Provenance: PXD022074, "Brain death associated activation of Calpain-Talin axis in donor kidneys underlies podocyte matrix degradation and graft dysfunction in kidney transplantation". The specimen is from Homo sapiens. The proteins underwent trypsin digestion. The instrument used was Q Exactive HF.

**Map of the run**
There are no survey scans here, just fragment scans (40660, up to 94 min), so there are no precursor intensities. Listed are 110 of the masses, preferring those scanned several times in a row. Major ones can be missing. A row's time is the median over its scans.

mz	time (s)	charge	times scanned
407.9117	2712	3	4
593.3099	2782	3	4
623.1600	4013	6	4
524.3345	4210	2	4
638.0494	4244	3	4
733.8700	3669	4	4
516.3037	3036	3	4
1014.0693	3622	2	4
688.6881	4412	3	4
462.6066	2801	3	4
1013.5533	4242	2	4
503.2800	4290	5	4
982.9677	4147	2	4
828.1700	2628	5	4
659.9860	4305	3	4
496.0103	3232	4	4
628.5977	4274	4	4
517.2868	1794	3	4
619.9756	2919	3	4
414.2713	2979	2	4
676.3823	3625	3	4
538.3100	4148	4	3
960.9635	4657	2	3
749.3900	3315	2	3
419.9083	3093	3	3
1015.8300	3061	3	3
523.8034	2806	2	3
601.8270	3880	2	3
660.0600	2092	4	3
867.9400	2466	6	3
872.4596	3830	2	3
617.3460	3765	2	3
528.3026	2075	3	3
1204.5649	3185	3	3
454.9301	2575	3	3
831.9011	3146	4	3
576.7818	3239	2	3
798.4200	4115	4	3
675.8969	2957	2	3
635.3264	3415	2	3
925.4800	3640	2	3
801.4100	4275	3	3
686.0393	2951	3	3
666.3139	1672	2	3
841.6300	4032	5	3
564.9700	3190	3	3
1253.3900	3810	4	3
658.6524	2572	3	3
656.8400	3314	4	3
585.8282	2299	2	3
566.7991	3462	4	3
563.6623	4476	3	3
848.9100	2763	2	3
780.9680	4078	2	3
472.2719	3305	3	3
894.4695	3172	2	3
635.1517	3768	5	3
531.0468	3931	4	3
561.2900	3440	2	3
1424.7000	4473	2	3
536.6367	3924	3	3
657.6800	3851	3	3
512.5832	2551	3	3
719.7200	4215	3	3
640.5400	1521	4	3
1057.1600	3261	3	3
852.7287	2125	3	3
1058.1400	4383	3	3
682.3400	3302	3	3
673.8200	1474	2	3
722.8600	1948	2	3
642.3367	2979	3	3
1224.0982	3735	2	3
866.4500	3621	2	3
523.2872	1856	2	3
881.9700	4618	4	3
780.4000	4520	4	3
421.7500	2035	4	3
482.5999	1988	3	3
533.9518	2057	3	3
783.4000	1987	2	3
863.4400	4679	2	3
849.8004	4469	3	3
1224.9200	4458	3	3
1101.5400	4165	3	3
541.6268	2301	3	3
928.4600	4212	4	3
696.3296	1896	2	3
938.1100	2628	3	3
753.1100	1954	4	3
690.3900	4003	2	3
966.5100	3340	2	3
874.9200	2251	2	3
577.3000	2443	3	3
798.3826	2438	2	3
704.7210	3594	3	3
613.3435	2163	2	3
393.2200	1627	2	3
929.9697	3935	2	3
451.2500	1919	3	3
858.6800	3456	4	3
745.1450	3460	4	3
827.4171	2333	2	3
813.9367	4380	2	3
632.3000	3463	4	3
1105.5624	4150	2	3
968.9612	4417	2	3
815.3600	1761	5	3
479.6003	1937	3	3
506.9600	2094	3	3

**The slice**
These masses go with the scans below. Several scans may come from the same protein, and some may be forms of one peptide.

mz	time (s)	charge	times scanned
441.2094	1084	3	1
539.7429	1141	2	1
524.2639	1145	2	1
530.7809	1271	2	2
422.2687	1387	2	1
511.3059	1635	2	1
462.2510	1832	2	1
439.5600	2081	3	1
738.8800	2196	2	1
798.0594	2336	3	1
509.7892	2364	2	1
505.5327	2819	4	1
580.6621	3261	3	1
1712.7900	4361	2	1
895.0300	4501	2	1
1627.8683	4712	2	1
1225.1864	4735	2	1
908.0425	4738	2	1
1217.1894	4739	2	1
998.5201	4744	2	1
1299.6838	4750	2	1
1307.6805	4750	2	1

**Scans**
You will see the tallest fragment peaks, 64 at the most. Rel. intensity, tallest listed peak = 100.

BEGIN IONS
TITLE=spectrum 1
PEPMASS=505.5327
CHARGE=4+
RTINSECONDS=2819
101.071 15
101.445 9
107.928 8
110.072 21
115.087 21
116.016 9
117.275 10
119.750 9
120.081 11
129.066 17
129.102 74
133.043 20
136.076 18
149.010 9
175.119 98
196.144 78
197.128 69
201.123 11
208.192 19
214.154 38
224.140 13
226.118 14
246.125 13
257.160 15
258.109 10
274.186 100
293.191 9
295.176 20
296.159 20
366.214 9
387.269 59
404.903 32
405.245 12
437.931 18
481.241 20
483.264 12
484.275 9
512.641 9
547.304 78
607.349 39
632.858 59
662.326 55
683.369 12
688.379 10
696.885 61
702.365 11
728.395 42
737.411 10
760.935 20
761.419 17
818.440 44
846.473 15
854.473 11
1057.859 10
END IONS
Proposed sequence: QIAADKQYK[+42.0470]GIVDC[+57.0215]IVR (prob. 80%)
Peak labels: 101.071 = a1, 133.043 = Imm-C(cam), 136.076 = Imm-Y, 175.119 = y1, 214.154 = a2, 224.140 = b2-H2O, 257.160 = y2-NH3, 258.109 = internal AAD, 274.186 = y2, 295.176 = b3-H2O, 296.159 = b3-NH3, 366.214 = b4-H2O, 387.269 = y3, 481.241 = b5-H2O, 547.304 = y4, 632.858 = y10^2+, 662.326 = y5, 688.379 = y11-NH3^2+, 696.885 = y11^2+, 728.395 = b13-NH3^2+, 760.935 = y12^2+, 818.440 = y13^2+

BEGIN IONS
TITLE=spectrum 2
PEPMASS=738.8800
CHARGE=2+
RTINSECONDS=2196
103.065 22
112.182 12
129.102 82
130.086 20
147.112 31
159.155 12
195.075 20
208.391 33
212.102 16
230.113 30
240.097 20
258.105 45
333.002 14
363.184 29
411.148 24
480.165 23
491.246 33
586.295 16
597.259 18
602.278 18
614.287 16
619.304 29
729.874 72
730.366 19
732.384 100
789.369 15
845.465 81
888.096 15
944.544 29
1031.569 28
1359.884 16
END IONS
Proposed sequence: QESTSVLLQQSEK (prob. 99%)
Peak labels: 129.102 = y1-H2O, 130.086 = y1-NH3, 147.112 = y1, 230.113 = a2, 240.097 = b2-H2O, 258.105 = b2, 363.184 = y3, 491.246 = y4, 602.278 = y5-NH3, 614.287 = b6-H2O, 619.304 = y5, 729.874 = precursor-H2O^2+, 730.366 = precursor-NH3^2+, 732.384 = y6, 845.465 = y7, 944.544 = y8, 1031.569 = y9

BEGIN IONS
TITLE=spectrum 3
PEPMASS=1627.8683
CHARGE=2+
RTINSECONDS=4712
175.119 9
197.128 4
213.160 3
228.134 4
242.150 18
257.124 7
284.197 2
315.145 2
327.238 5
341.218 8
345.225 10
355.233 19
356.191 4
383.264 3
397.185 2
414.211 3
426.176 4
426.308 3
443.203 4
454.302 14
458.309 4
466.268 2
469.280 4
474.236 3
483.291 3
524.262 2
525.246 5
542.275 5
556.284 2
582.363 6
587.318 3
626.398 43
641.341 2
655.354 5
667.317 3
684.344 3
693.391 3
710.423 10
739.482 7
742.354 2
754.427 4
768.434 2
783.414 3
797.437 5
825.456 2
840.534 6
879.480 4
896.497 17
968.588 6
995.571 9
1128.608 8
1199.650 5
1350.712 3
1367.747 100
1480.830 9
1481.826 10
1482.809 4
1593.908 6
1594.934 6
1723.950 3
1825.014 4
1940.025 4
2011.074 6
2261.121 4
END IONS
Proposed sequence: AAVLVQQWVSYADTELIPAAC[+57.0215]GATLPALGLR (prob. 99%)
Peak labels: 175.119 = y1, 213.160 = internal VL, 228.134 = internal VQ, 242.150 = b3, 257.124 = internal QQ, 284.197 = internal AVL, 315.145 = internal QW, 327.238 = a4, 341.218 = internal LVQ, 345.225 = y3, 355.233 = b4, 356.191 = internal VQQ, 383.264 = internal AVLV, 414.211 = internal QWV, 426.308 = a5, 443.203 = internal QQW, 454.302 = b5, 458.309 = y4, 469.280 = internal LVQQ, 542.275 = internal VQQW, 582.363 = b6, 626.398 = y6, 693.391 = b7-NH3, 710.423 = b7, 739.482 = y7, 840.534 = y8, 879.480 = b8-NH3, 896.497 = b8, 968.588 = y10, 995.571 = b9, 1199.650 = y12, 1350.712 = y14-NH3, 1367.747 = y14, 1480.830 = y15, 1481.826 = y15 isotope, 1593.908 = y16

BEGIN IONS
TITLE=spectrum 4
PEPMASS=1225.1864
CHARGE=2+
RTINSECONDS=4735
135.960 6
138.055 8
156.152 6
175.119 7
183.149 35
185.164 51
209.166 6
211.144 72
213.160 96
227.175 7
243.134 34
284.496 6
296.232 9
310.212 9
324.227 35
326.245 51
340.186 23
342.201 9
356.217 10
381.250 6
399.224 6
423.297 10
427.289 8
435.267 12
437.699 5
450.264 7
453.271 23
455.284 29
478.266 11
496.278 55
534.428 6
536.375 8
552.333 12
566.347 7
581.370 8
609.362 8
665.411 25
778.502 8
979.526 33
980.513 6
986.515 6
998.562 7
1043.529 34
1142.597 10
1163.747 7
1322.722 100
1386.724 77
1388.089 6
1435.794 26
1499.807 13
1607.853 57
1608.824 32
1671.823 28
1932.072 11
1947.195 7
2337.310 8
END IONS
Proposed sequence: VILEPLIGDLPFVGAVSM[+15.9949]FFIR (prob. 99%)
Peak labels: 175.119 = y1, 185.164 = a2, 213.160 = b2, 324.227 = internal PLI, 326.245 = b3, 340.186 = internal LEP, 356.217 = internal ILE, 381.250 = internal PLIG, 399.224 = internal LIGD, 427.289 = a4, 435.267 = y3, 453.271 = internal ILEP, 455.284 = b4, 496.278 = internal PLIGD, 552.333 = b5, 609.362 = internal PLIGDL, 665.411 = b6, 778.502 = b7, 979.526 = y9-CH4SO, 986.515 = y8, 1043.529 = y9, 1142.597 = y10, 1322.722 = y12-CH4SO, 1386.724 = y12, 1435.794 = y13-CH4SO, 1499.807 = y13, 1607.853 = y15-CH4SO

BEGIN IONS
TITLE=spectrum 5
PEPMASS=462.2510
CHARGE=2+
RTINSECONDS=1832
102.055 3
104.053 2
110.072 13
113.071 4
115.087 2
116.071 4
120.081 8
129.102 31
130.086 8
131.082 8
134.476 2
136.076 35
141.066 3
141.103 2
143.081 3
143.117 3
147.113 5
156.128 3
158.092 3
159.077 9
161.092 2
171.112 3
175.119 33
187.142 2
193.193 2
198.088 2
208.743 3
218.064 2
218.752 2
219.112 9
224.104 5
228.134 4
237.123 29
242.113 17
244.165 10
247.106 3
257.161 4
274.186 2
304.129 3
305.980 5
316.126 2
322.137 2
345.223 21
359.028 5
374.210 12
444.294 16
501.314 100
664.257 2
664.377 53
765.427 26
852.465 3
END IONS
Proposed sequence: ASTYGVAVR (prob. 99%)
Peak labels: 131.082 = a2, 136.076 = Imm-Y, 141.066 = b2-H2O, 143.117 = internal VA-CO, 158.092 = y1-NH3, 159.077 = b2, 171.112 = internal VA, 175.119 = y1, 228.134 = internal GVA, 242.113 = b3-H2O, 257.161 = y2-NH3, 274.186 = y2, 304.129 = internal TYG-H2O, 322.137 = internal TYG, 345.223 = y3, 374.210 = y7-H2O^2+, 444.294 = y4, 501.314 = y5, 664.377 = y6, 765.427 = y7, 852.465 = y8

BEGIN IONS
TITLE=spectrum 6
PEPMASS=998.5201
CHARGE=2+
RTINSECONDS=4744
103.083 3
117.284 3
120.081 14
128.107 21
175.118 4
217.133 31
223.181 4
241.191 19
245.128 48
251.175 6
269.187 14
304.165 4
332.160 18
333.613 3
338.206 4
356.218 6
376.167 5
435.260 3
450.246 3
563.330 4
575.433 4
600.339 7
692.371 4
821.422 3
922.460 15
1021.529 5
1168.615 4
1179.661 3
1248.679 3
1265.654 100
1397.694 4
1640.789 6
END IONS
Proposed sequence: [+42.0106]-LLSPFMPFVTEELFQR (prob. 85%)
Peak labels: 120.081 = Imm-F, 128.107 = a1, 175.118 = y1, 217.133 = internal PF-CO, 241.191 = a2, 245.128 = internal PF, 251.175 = b2-H2O, 269.187 = b2, 332.160 = internal SPF, 338.206 = b3-H2O, 356.218 = b3, 376.167 = internal PFM, 435.260 = b4-H2O, 450.246 = y3, 563.330 = y4, 600.339 = b5, 692.371 = y5, 821.422 = y6, 922.460 = y7, 1021.529 = y8, 1168.615 = y9, 1265.654 = y10

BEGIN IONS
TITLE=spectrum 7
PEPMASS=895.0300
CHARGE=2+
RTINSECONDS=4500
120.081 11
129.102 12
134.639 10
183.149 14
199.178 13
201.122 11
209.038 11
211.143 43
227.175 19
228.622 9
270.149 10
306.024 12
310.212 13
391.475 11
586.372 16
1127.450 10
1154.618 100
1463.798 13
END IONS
Proposed sequence: LLVPLVPDLQDVAQLR (prob. 90%)
Peak labels: 183.149 = internal PL-CO, 199.178 = a2, 211.143 = internal PL, 227.175 = b2, 310.212 = internal LVP, 586.372 = y5, 1154.618 = y10, 1463.798 = y13

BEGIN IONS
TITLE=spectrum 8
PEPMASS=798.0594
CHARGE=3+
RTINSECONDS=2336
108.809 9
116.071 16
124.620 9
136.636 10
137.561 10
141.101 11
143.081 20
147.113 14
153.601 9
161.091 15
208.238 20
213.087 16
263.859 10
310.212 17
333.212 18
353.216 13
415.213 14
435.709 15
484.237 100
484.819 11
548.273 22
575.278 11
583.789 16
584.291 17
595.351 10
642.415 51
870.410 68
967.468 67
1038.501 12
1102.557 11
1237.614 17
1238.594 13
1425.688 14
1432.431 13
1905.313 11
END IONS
Proposed sequence: STPDLLRDQQEAAPPGSVDHMK (prob. 90%)
Peak labels: 143.081 = internal AA, 147.113 = y1, 161.091 = a2, 213.087 = internal PD, 415.213 = y3, 435.709 = y8^2+, 484.237 = y9^2+, 870.410 = y8, 967.468 = y9, 1038.501 = y10, 1102.557 = y20^2+, 1238.594 = y12, 1425.688 = b13

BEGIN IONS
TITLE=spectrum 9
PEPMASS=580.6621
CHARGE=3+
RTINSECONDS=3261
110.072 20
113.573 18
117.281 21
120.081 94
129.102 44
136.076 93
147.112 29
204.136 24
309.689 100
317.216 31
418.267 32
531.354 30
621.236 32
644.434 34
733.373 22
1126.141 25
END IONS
Proposed sequence: RKDFVSEAYLITLGK (prob. 45%) or RKDFVSEAYLLTLGK (prob. 45%)
The I/L forms fit the peaks equally well.
Peak labels (first sequence): 120.081 = Imm-F, 129.102 = y1-H2O, 136.076 = Imm-Y, 147.112 = y1, 204.136 = y2, 317.216 = y3, 418.267 = y4, 531.354 = y5, 644.434 = y6

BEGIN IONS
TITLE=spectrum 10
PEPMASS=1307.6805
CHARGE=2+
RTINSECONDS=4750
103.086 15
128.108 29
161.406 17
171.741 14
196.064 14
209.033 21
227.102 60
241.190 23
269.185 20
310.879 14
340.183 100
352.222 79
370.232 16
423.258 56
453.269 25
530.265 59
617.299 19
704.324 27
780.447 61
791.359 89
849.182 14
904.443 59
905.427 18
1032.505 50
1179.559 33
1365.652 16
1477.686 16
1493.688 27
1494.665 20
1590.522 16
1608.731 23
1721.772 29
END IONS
Proposed sequence: [+42.0106]-LLTAPELILDQWFQLSSSGPNSR (prob. 85%)
Peak labels: 128.108 = a1, 227.102 = internal PE, 241.190 = a2, 269.185 = b2, 340.183 = internal PEL, 352.222 = b3-H2O, 370.232 = b3, 423.258 = b4-H2O, 453.269 = internal PELI, 530.265 = y5, 617.299 = y6, 704.324 = y7, 780.447 = b7, 791.359 = y8, 904.443 = y9, 1032.505 = y10, 1179.559 = y11, 1365.652 = y12, 1608.731 = y14

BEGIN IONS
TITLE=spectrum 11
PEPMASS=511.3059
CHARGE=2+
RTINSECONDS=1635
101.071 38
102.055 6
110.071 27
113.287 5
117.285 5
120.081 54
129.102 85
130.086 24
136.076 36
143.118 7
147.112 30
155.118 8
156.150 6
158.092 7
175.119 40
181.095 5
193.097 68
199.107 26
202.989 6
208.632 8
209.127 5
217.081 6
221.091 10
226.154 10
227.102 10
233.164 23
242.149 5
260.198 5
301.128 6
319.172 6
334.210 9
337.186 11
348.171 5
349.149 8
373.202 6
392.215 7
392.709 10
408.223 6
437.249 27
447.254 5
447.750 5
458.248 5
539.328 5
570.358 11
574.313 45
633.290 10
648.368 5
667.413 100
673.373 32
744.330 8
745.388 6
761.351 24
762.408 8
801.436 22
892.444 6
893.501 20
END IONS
Proposed sequence: KPEPPVNLK (prob. 99%)
Peak labels: 102.055 = Imm-E, 129.102 = y1-H2O, 130.086 = y1-NH3, 147.112 = y1, 209.127 = b2-NH3, 226.154 = b2, 260.198 = y2, 334.210 = y6^2+, 337.186 = b3-H2O, 373.202 = b7-NH3^2+, 408.223 = internal PPVN, 447.254 = y8^2+, 570.358 = y5, 648.368 = b6, 667.413 = y6, 745.388 = b7-NH3, 762.408 = b7, 893.501 = y8

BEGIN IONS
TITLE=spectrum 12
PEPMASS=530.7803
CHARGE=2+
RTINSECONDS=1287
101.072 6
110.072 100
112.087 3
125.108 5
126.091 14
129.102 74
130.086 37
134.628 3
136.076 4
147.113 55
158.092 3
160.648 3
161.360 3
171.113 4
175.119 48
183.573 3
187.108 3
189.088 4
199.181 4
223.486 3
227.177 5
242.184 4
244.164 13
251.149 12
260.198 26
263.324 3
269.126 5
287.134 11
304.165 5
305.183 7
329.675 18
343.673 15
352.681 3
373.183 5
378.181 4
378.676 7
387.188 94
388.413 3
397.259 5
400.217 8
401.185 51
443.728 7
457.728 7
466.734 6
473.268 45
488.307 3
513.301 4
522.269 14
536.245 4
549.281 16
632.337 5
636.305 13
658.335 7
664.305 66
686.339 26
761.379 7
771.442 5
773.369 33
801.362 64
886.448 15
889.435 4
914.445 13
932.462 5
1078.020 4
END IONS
Proposed sequence: DTRYQHLK (prob. 98%)
Peak labels: 101.072 = Imm-Q, 110.072 = Imm-H, 112.087 = Imm-R-NH3, 129.102 = y1-H2O, 130.086 = y1-NH3, 136.076 = Imm-Y, 147.113 = y1, 189.088 = a2, 242.184 = y2-H2O, 251.149 = internal HL, 260.198 = y2, 373.183 = b3, 397.259 = y3, 401.185 = b6^2+, 457.728 = b7^2+, 473.268 = y7^2+, 522.269 = precursor-NH3^2+, 536.245 = b4, 549.281 = internal TRYQ, 636.305 = a5, 664.305 = b5, 773.369 = a6, 801.362 = b6, 886.448 = a7, 914.445 = b7

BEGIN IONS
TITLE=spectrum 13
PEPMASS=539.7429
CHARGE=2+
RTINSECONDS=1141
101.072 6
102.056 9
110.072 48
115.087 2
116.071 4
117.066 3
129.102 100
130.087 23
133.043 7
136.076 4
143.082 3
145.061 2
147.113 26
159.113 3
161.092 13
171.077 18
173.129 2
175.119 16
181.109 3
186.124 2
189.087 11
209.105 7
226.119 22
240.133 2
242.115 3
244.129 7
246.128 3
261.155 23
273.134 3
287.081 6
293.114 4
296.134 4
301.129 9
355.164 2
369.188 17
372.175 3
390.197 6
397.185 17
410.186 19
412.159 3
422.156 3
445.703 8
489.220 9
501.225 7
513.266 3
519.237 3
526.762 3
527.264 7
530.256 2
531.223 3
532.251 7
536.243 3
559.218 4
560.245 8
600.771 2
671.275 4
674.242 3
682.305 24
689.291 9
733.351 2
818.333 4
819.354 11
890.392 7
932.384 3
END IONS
Proposed sequence: TSAHYEENK (prob. 99%)
Peak labels: 102.056 = Imm-E, 110.072 = Imm-H, 129.102 = y1-H2O, 130.087 = y1-NH3, 136.076 = Imm-Y, 147.113 = y1, 161.092 = a2, 171.077 = b2-H2O, 181.109 = internal AH-CO, 189.087 = b2, 209.105 = internal AH, 242.115 = b3-H2O, 244.129 = y2-NH3, 261.155 = y2, 273.134 = internal HY-CO, 293.114 = internal YE, 296.134 = internal SAH, 301.129 = internal HY, 369.188 = a4, 390.197 = y3, 397.185 = b4, 410.186 = y6^2+, 422.156 = internal YEE, 445.703 = y7^2+, 489.220 = y8^2+, 501.225 = y4-H2O, 519.237 = y4, 531.223 = precursor-NH3^2+, 532.251 = a5, 559.218 = internal HYEE, 560.245 = b5, 671.275 = b6-H2O, 682.305 = y5, 689.291 = b6, 818.333 = b7, 819.354 = y6, 890.392 = y7, 932.384 = b8

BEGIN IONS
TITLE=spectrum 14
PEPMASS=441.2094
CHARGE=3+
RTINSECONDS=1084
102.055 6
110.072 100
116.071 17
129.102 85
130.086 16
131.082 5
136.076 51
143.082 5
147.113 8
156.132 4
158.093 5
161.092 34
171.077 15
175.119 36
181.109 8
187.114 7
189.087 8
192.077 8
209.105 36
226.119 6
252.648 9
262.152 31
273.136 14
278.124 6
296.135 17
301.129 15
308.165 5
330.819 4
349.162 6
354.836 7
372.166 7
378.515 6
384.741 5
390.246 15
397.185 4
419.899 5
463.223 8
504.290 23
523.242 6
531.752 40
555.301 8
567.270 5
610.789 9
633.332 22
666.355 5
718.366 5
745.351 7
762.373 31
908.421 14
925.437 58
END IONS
Compared with scan 13, the neutral mass is about 243.14 Da heavier. Shared peaks include scan 13's b2 and b4. Moved by the same mass: that scan's y1 to 390.246 (y3 here), y2 to 504.290 (y4 here), y3 to 633.332 (y5 here), y4 to 762.373 (y6 here), y5 to 925.437 (y7 here).
Proposed sequence: TSAHYEENKSR (prob. 99%)
Peak labels: 102.055 = Imm-E, 110.072 = Imm-H, 136.076 = Imm-Y, 158.093 = y1-NH3, 161.092 = a2, 171.077 = b2-H2O, 175.119 = y1, 181.109 = internal AH-CO, 187.114 = y3-NH3^2+, 189.087 = b2, 209.105 = internal AH, 252.648 = y4^2+, 262.152 = y2, 273.136 = internal HY-CO, 278.124 = internal SAH-H2O, 296.135 = internal SAH, 301.129 = internal HY, 308.165 = y5-H2O^2+, 354.836 = y8^3+, 372.166 = internal AHY, 378.515 = y9^3+, 390.246 = y3, 397.185 = b4, 463.223 = y7^2+, 504.290 = y4, 523.242 = y8-NH3^2+, 531.752 = y8^2+, 567.270 = y9^2+, 610.789 = y10^2+, 633.332 = y5, 745.351 = y6-NH3, 762.373 = y6, 925.437 = y7

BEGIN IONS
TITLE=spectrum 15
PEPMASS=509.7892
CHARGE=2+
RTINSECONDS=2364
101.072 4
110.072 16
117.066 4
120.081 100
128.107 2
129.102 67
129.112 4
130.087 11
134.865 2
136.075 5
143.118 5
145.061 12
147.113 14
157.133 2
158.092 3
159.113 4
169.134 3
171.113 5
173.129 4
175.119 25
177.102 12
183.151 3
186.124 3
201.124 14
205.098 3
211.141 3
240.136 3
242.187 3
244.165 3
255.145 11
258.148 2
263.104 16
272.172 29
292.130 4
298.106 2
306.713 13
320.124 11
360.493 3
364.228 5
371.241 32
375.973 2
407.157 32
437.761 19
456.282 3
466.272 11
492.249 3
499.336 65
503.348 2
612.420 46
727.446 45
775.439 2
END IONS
Proposed sequence: SGFDIKVPR (prob. 99%)
Peak labels: 117.066 = a2, 120.081 = Imm-F, 129.112 = Imm-R, 145.061 = b2, 158.092 = y1-NH3, 175.119 = y1, 177.102 = internal GF-CO, 205.098 = internal GF, 242.187 = internal IK, 255.145 = y2-NH3, 263.104 = internal FD, 272.172 = y2, 292.130 = b3, 306.713 = y5^2+, 320.124 = internal GFD, 364.228 = y6^2+, 371.241 = y3, 407.157 = b4, 437.761 = y7^2+, 456.282 = internal DIKV, 466.272 = y8^2+, 499.336 = y4, 612.420 = y5, 727.446 = y6

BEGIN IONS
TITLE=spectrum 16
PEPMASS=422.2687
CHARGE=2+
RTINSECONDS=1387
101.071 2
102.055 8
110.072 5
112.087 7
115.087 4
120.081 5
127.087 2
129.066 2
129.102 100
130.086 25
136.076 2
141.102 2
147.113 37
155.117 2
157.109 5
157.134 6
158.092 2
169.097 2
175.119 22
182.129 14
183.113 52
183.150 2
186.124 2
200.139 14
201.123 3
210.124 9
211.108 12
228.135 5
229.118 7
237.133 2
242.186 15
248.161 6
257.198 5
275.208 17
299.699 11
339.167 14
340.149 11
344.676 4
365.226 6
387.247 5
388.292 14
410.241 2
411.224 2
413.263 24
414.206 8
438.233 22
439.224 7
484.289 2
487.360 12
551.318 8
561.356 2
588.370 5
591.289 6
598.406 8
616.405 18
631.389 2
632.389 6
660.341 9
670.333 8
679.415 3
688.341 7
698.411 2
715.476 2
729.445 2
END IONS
Proposed sequence: QVEVLKK (prob. 99%)
Peak labels: 101.071 = a1, 102.055 = Imm-E, 129.102 = y1-H2O, 130.086 = y1-NH3, 147.113 = y1, 200.139 = a2, 201.123 = internal VE-CO, 210.124 = b2-H2O, 211.108 = b2-NH3, 228.135 = b2, 229.118 = internal VE, 242.186 = internal LK, 257.198 = y2-H2O, 275.208 = y2, 299.699 = y5-H2O^2+, 339.167 = b3-H2O, 340.149 = b3-NH3, 388.292 = y3, 413.263 = precursor-H2O^2+, 438.233 = b4-H2O, 487.360 = y4, 551.318 = b5-H2O, 616.405 = y5, 679.415 = b6-H2O, 715.476 = y6

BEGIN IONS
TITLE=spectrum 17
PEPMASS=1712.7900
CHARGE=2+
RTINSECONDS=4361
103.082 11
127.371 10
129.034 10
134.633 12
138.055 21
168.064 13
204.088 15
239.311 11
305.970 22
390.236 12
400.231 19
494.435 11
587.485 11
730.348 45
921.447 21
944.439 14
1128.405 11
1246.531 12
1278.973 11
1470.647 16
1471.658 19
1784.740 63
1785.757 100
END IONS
Proposed sequence: ILYLDSSEIC[+57.0215]FPTVPGC[+57.0215]PGAWDVDSENPQR isolated at M+2 (prob. 60%)
Peak labels: 390.236 = b3, 400.231 = y3, 730.348 = y6, 921.447 = b8, 944.439 = y8, 1470.647 = y13, 1471.658 = y13 isotope, 1784.740 = y16, 1785.757 = y16 isotope

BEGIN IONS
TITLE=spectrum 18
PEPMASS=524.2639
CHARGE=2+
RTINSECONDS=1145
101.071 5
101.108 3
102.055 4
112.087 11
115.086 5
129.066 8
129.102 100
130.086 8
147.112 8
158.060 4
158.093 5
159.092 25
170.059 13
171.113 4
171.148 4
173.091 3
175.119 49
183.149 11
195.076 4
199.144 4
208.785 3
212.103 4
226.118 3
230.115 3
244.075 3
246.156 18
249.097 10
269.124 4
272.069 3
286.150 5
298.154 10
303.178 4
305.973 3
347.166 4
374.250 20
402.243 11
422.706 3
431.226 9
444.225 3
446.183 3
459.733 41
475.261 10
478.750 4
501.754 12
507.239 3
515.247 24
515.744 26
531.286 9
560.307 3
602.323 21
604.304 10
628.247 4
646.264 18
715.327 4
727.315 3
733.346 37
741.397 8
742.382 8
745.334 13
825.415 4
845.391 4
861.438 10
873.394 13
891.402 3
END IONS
Proposed sequence: WKEEKGDR (prob. 99%)
Peak labels: 101.108 = Imm-K, 102.055 = Imm-E, 112.087 = Imm-R-NH3, 158.093 = y1-NH3, 159.092 = Imm-W, 175.119 = y1, 298.154 = b2-NH3, 347.166 = y3, 422.706 = y7-NH3^2+, 431.226 = y7^2+, 444.225 = b3, 475.261 = y4, 515.744 = precursor-NH3^2+, 604.304 = y5, 715.327 = y6-H2O, 733.346 = y6, 861.438 = y7, 873.394 = b7

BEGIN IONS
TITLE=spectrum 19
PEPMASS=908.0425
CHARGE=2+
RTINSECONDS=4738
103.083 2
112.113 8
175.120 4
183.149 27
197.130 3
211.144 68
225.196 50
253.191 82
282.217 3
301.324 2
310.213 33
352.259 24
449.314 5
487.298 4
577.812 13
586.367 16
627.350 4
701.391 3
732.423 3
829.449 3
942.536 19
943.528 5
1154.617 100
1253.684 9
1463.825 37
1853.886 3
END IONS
Relative to scan 7, this peptide measures about 26.03 Da heavier. The peaks in common include scan 7's y5, y10 and y13.
Proposed sequence: [+26.0157]-LLVPLVPDLQDVAQLR (prob. 85%)
Peak labels: 112.113 = a1, 175.120 = y1, 183.149 = internal PL-CO, 197.130 = internal VP, 211.144 = internal PL, 225.196 = a2, 253.191 = b2, 310.213 = internal LVP, 352.259 = b3, 449.314 = b4, 487.298 = y4, 577.812 = y10^2+, 586.367 = y5, 627.350 = y11^2+, 701.391 = y6, 829.449 = y7, 942.536 = y8, 1154.617 = y10, 1253.684 = y11, 1463.825 = y13

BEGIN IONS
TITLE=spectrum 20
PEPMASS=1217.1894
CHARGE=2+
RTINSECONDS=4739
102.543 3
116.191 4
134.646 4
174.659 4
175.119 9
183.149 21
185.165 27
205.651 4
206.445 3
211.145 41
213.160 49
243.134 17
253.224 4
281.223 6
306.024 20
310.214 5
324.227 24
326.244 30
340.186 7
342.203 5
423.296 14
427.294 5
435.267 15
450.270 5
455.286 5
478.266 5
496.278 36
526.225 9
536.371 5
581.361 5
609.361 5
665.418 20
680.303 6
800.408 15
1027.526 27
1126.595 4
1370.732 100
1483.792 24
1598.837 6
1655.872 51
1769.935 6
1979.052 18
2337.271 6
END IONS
Against scan 4, the neutral mass is about 15.99 Da lighter. Shared peaks include that scan's b2, b3, b4, b6, y1 and y3. Moved by the same mass: that scan's y9 to 1027.526, y10 to 1126.595, y12 to 1370.732, y13 to 1483.792.
Proposed sequence: VILEPLIGDLPFVGAVSMFFIR (prob. 99%)
Peak labels: 175.119 = y1, 183.149 = internal PL-CO, 185.165 = a2, 211.145 = internal PL, 213.160 = b2, 243.134 = internal LE, 324.227 = internal PLI, 326.244 = b3, 340.186 = internal LEP, 435.267 = y3, 455.286 = b4, 496.278 = internal PLIGD, 609.361 = internal PLIGDL, 665.418 = b6, 800.408 = y6, 1027.526 = y9, 1126.595 = y10, 1370.732 = y12, 1483.792 = y13, 1598.837 = y14, 1655.872 = y15, 1979.052 = y18

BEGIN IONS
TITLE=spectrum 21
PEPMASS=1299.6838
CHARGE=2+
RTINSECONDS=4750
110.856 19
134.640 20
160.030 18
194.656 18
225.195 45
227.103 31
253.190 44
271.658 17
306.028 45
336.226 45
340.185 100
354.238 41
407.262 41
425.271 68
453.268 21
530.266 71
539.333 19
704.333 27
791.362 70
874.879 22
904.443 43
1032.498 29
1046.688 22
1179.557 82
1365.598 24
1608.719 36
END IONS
Proposed sequence: [+26.0157]-LLTAPELILDQWFQLSSSGPNSR (prob. 40%)
Peak labels: 225.195 = a2, 227.103 = internal PE, 253.190 = b2, 336.226 = b3-H2O, 340.185 = internal PEL, 354.238 = b3, 407.262 = b4-H2O, 425.271 = b4, 453.268 = internal PELI, 530.266 = y5, 704.333 = y7, 791.362 = y8, 904.443 = y9, 1032.498 = y10, 1179.557 = y11, 1608.719 = y14

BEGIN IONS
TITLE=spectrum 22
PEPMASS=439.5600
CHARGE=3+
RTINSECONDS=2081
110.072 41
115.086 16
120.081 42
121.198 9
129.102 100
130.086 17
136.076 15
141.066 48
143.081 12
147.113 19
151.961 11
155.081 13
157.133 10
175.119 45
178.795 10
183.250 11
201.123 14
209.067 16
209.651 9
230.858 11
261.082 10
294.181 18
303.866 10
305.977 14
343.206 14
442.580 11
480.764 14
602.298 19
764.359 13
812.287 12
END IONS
Proposed sequence: none found

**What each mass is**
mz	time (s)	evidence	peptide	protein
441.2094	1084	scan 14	TSAHYEENKSR	CYFIP1
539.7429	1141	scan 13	TSAHYEENK	CYFIP1 (or a close relative)
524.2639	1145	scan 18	WKEEKGDR	VARS1
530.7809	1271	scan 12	DTRYQHLK	VARS1
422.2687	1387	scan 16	QVEVLKK	CGN
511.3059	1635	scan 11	KPEPPVNLK	SPAG9
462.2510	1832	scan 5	ASTYGVAVR	CGN
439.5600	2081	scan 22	unknown	-
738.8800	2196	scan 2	QESTSVLLQQSEK	DSG2
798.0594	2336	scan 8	STPDLLRDQQEAAPPGSVDHMK	CGN
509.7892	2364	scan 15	SGFDIKVPR	CYFIP1
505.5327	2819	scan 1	QIAADKQYK[+42.0470]GIVDC[+57.0215]IVR (uncertain)	SLC25A6, if the peptide is right
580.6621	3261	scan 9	RKDFVSEAYLITLGK (I or L uncertain)	CYFIP1 (or a close relative)
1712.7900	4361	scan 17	ILYLDSSEIC[+57.0215]FPTVPGC[+57.0215]PGAWDVDSENPQR isolated at M+2 (uncertain)	ESYT1, if the peptide is right
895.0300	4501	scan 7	LLVPLVPDLQDVAQLR	ESYT1
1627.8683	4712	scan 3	AAVLVQQWVSYADTELIPAAC[+57.0215]GATLPALGLR	VARS1
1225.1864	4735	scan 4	VILEPLIGDLPFVGAVSM[+15.9949]FFIR	ESYT1
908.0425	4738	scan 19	[+26.0157]-LLVPLVPDLQDVAQLR	ESYT1
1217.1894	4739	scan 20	VILEPLIGDLPFVGAVSMFFIR	ESYT1
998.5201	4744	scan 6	[+42.0106]-LLSPFMPFVTEELFQR	VARS1
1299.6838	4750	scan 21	[+26.0157]-LLTAPELILDQWFQLSSSGPNSR (only a guess)	ESYT1, if the peptide is right
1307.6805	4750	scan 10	[+42.0106]-LLTAPELILDQWFQLSSSGPNSR	ESYT1

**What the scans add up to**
- Scans 3, 6, 12 and 18: 4 peptides of Valine--tRNA ligase (VARS1, P26640). These scans cover residues 92-122, 419-426, 553-560 and 1059-1074 of its 1264 residues.
- Scans 4, 7, 10, 19 and 20: 3 peptides of Extended synaptotagmin-1 (ESYT1, Q9BSJ8). These scans cover residues 245-266, 308-323 and 564-586 of its 1104 residues. Scans 17 and 21 may belong here too.
- Scans 5, 8 and 16: 3 peptides of Cingulin (CGN, Q9P2M7). These scans cover residues 48-56, 294-315 and 626-632 of its 1203 residues.
- Scans 9, 13, 14 and 15: 4 peptides of Cytoplasmic FMR1-interacting protein 1 (CYFIP1, Q7L576). These scans cover residues 149-163, 321-331 and 541-549 of its 1253 residues. 2 of the peptides could also come from a close relative.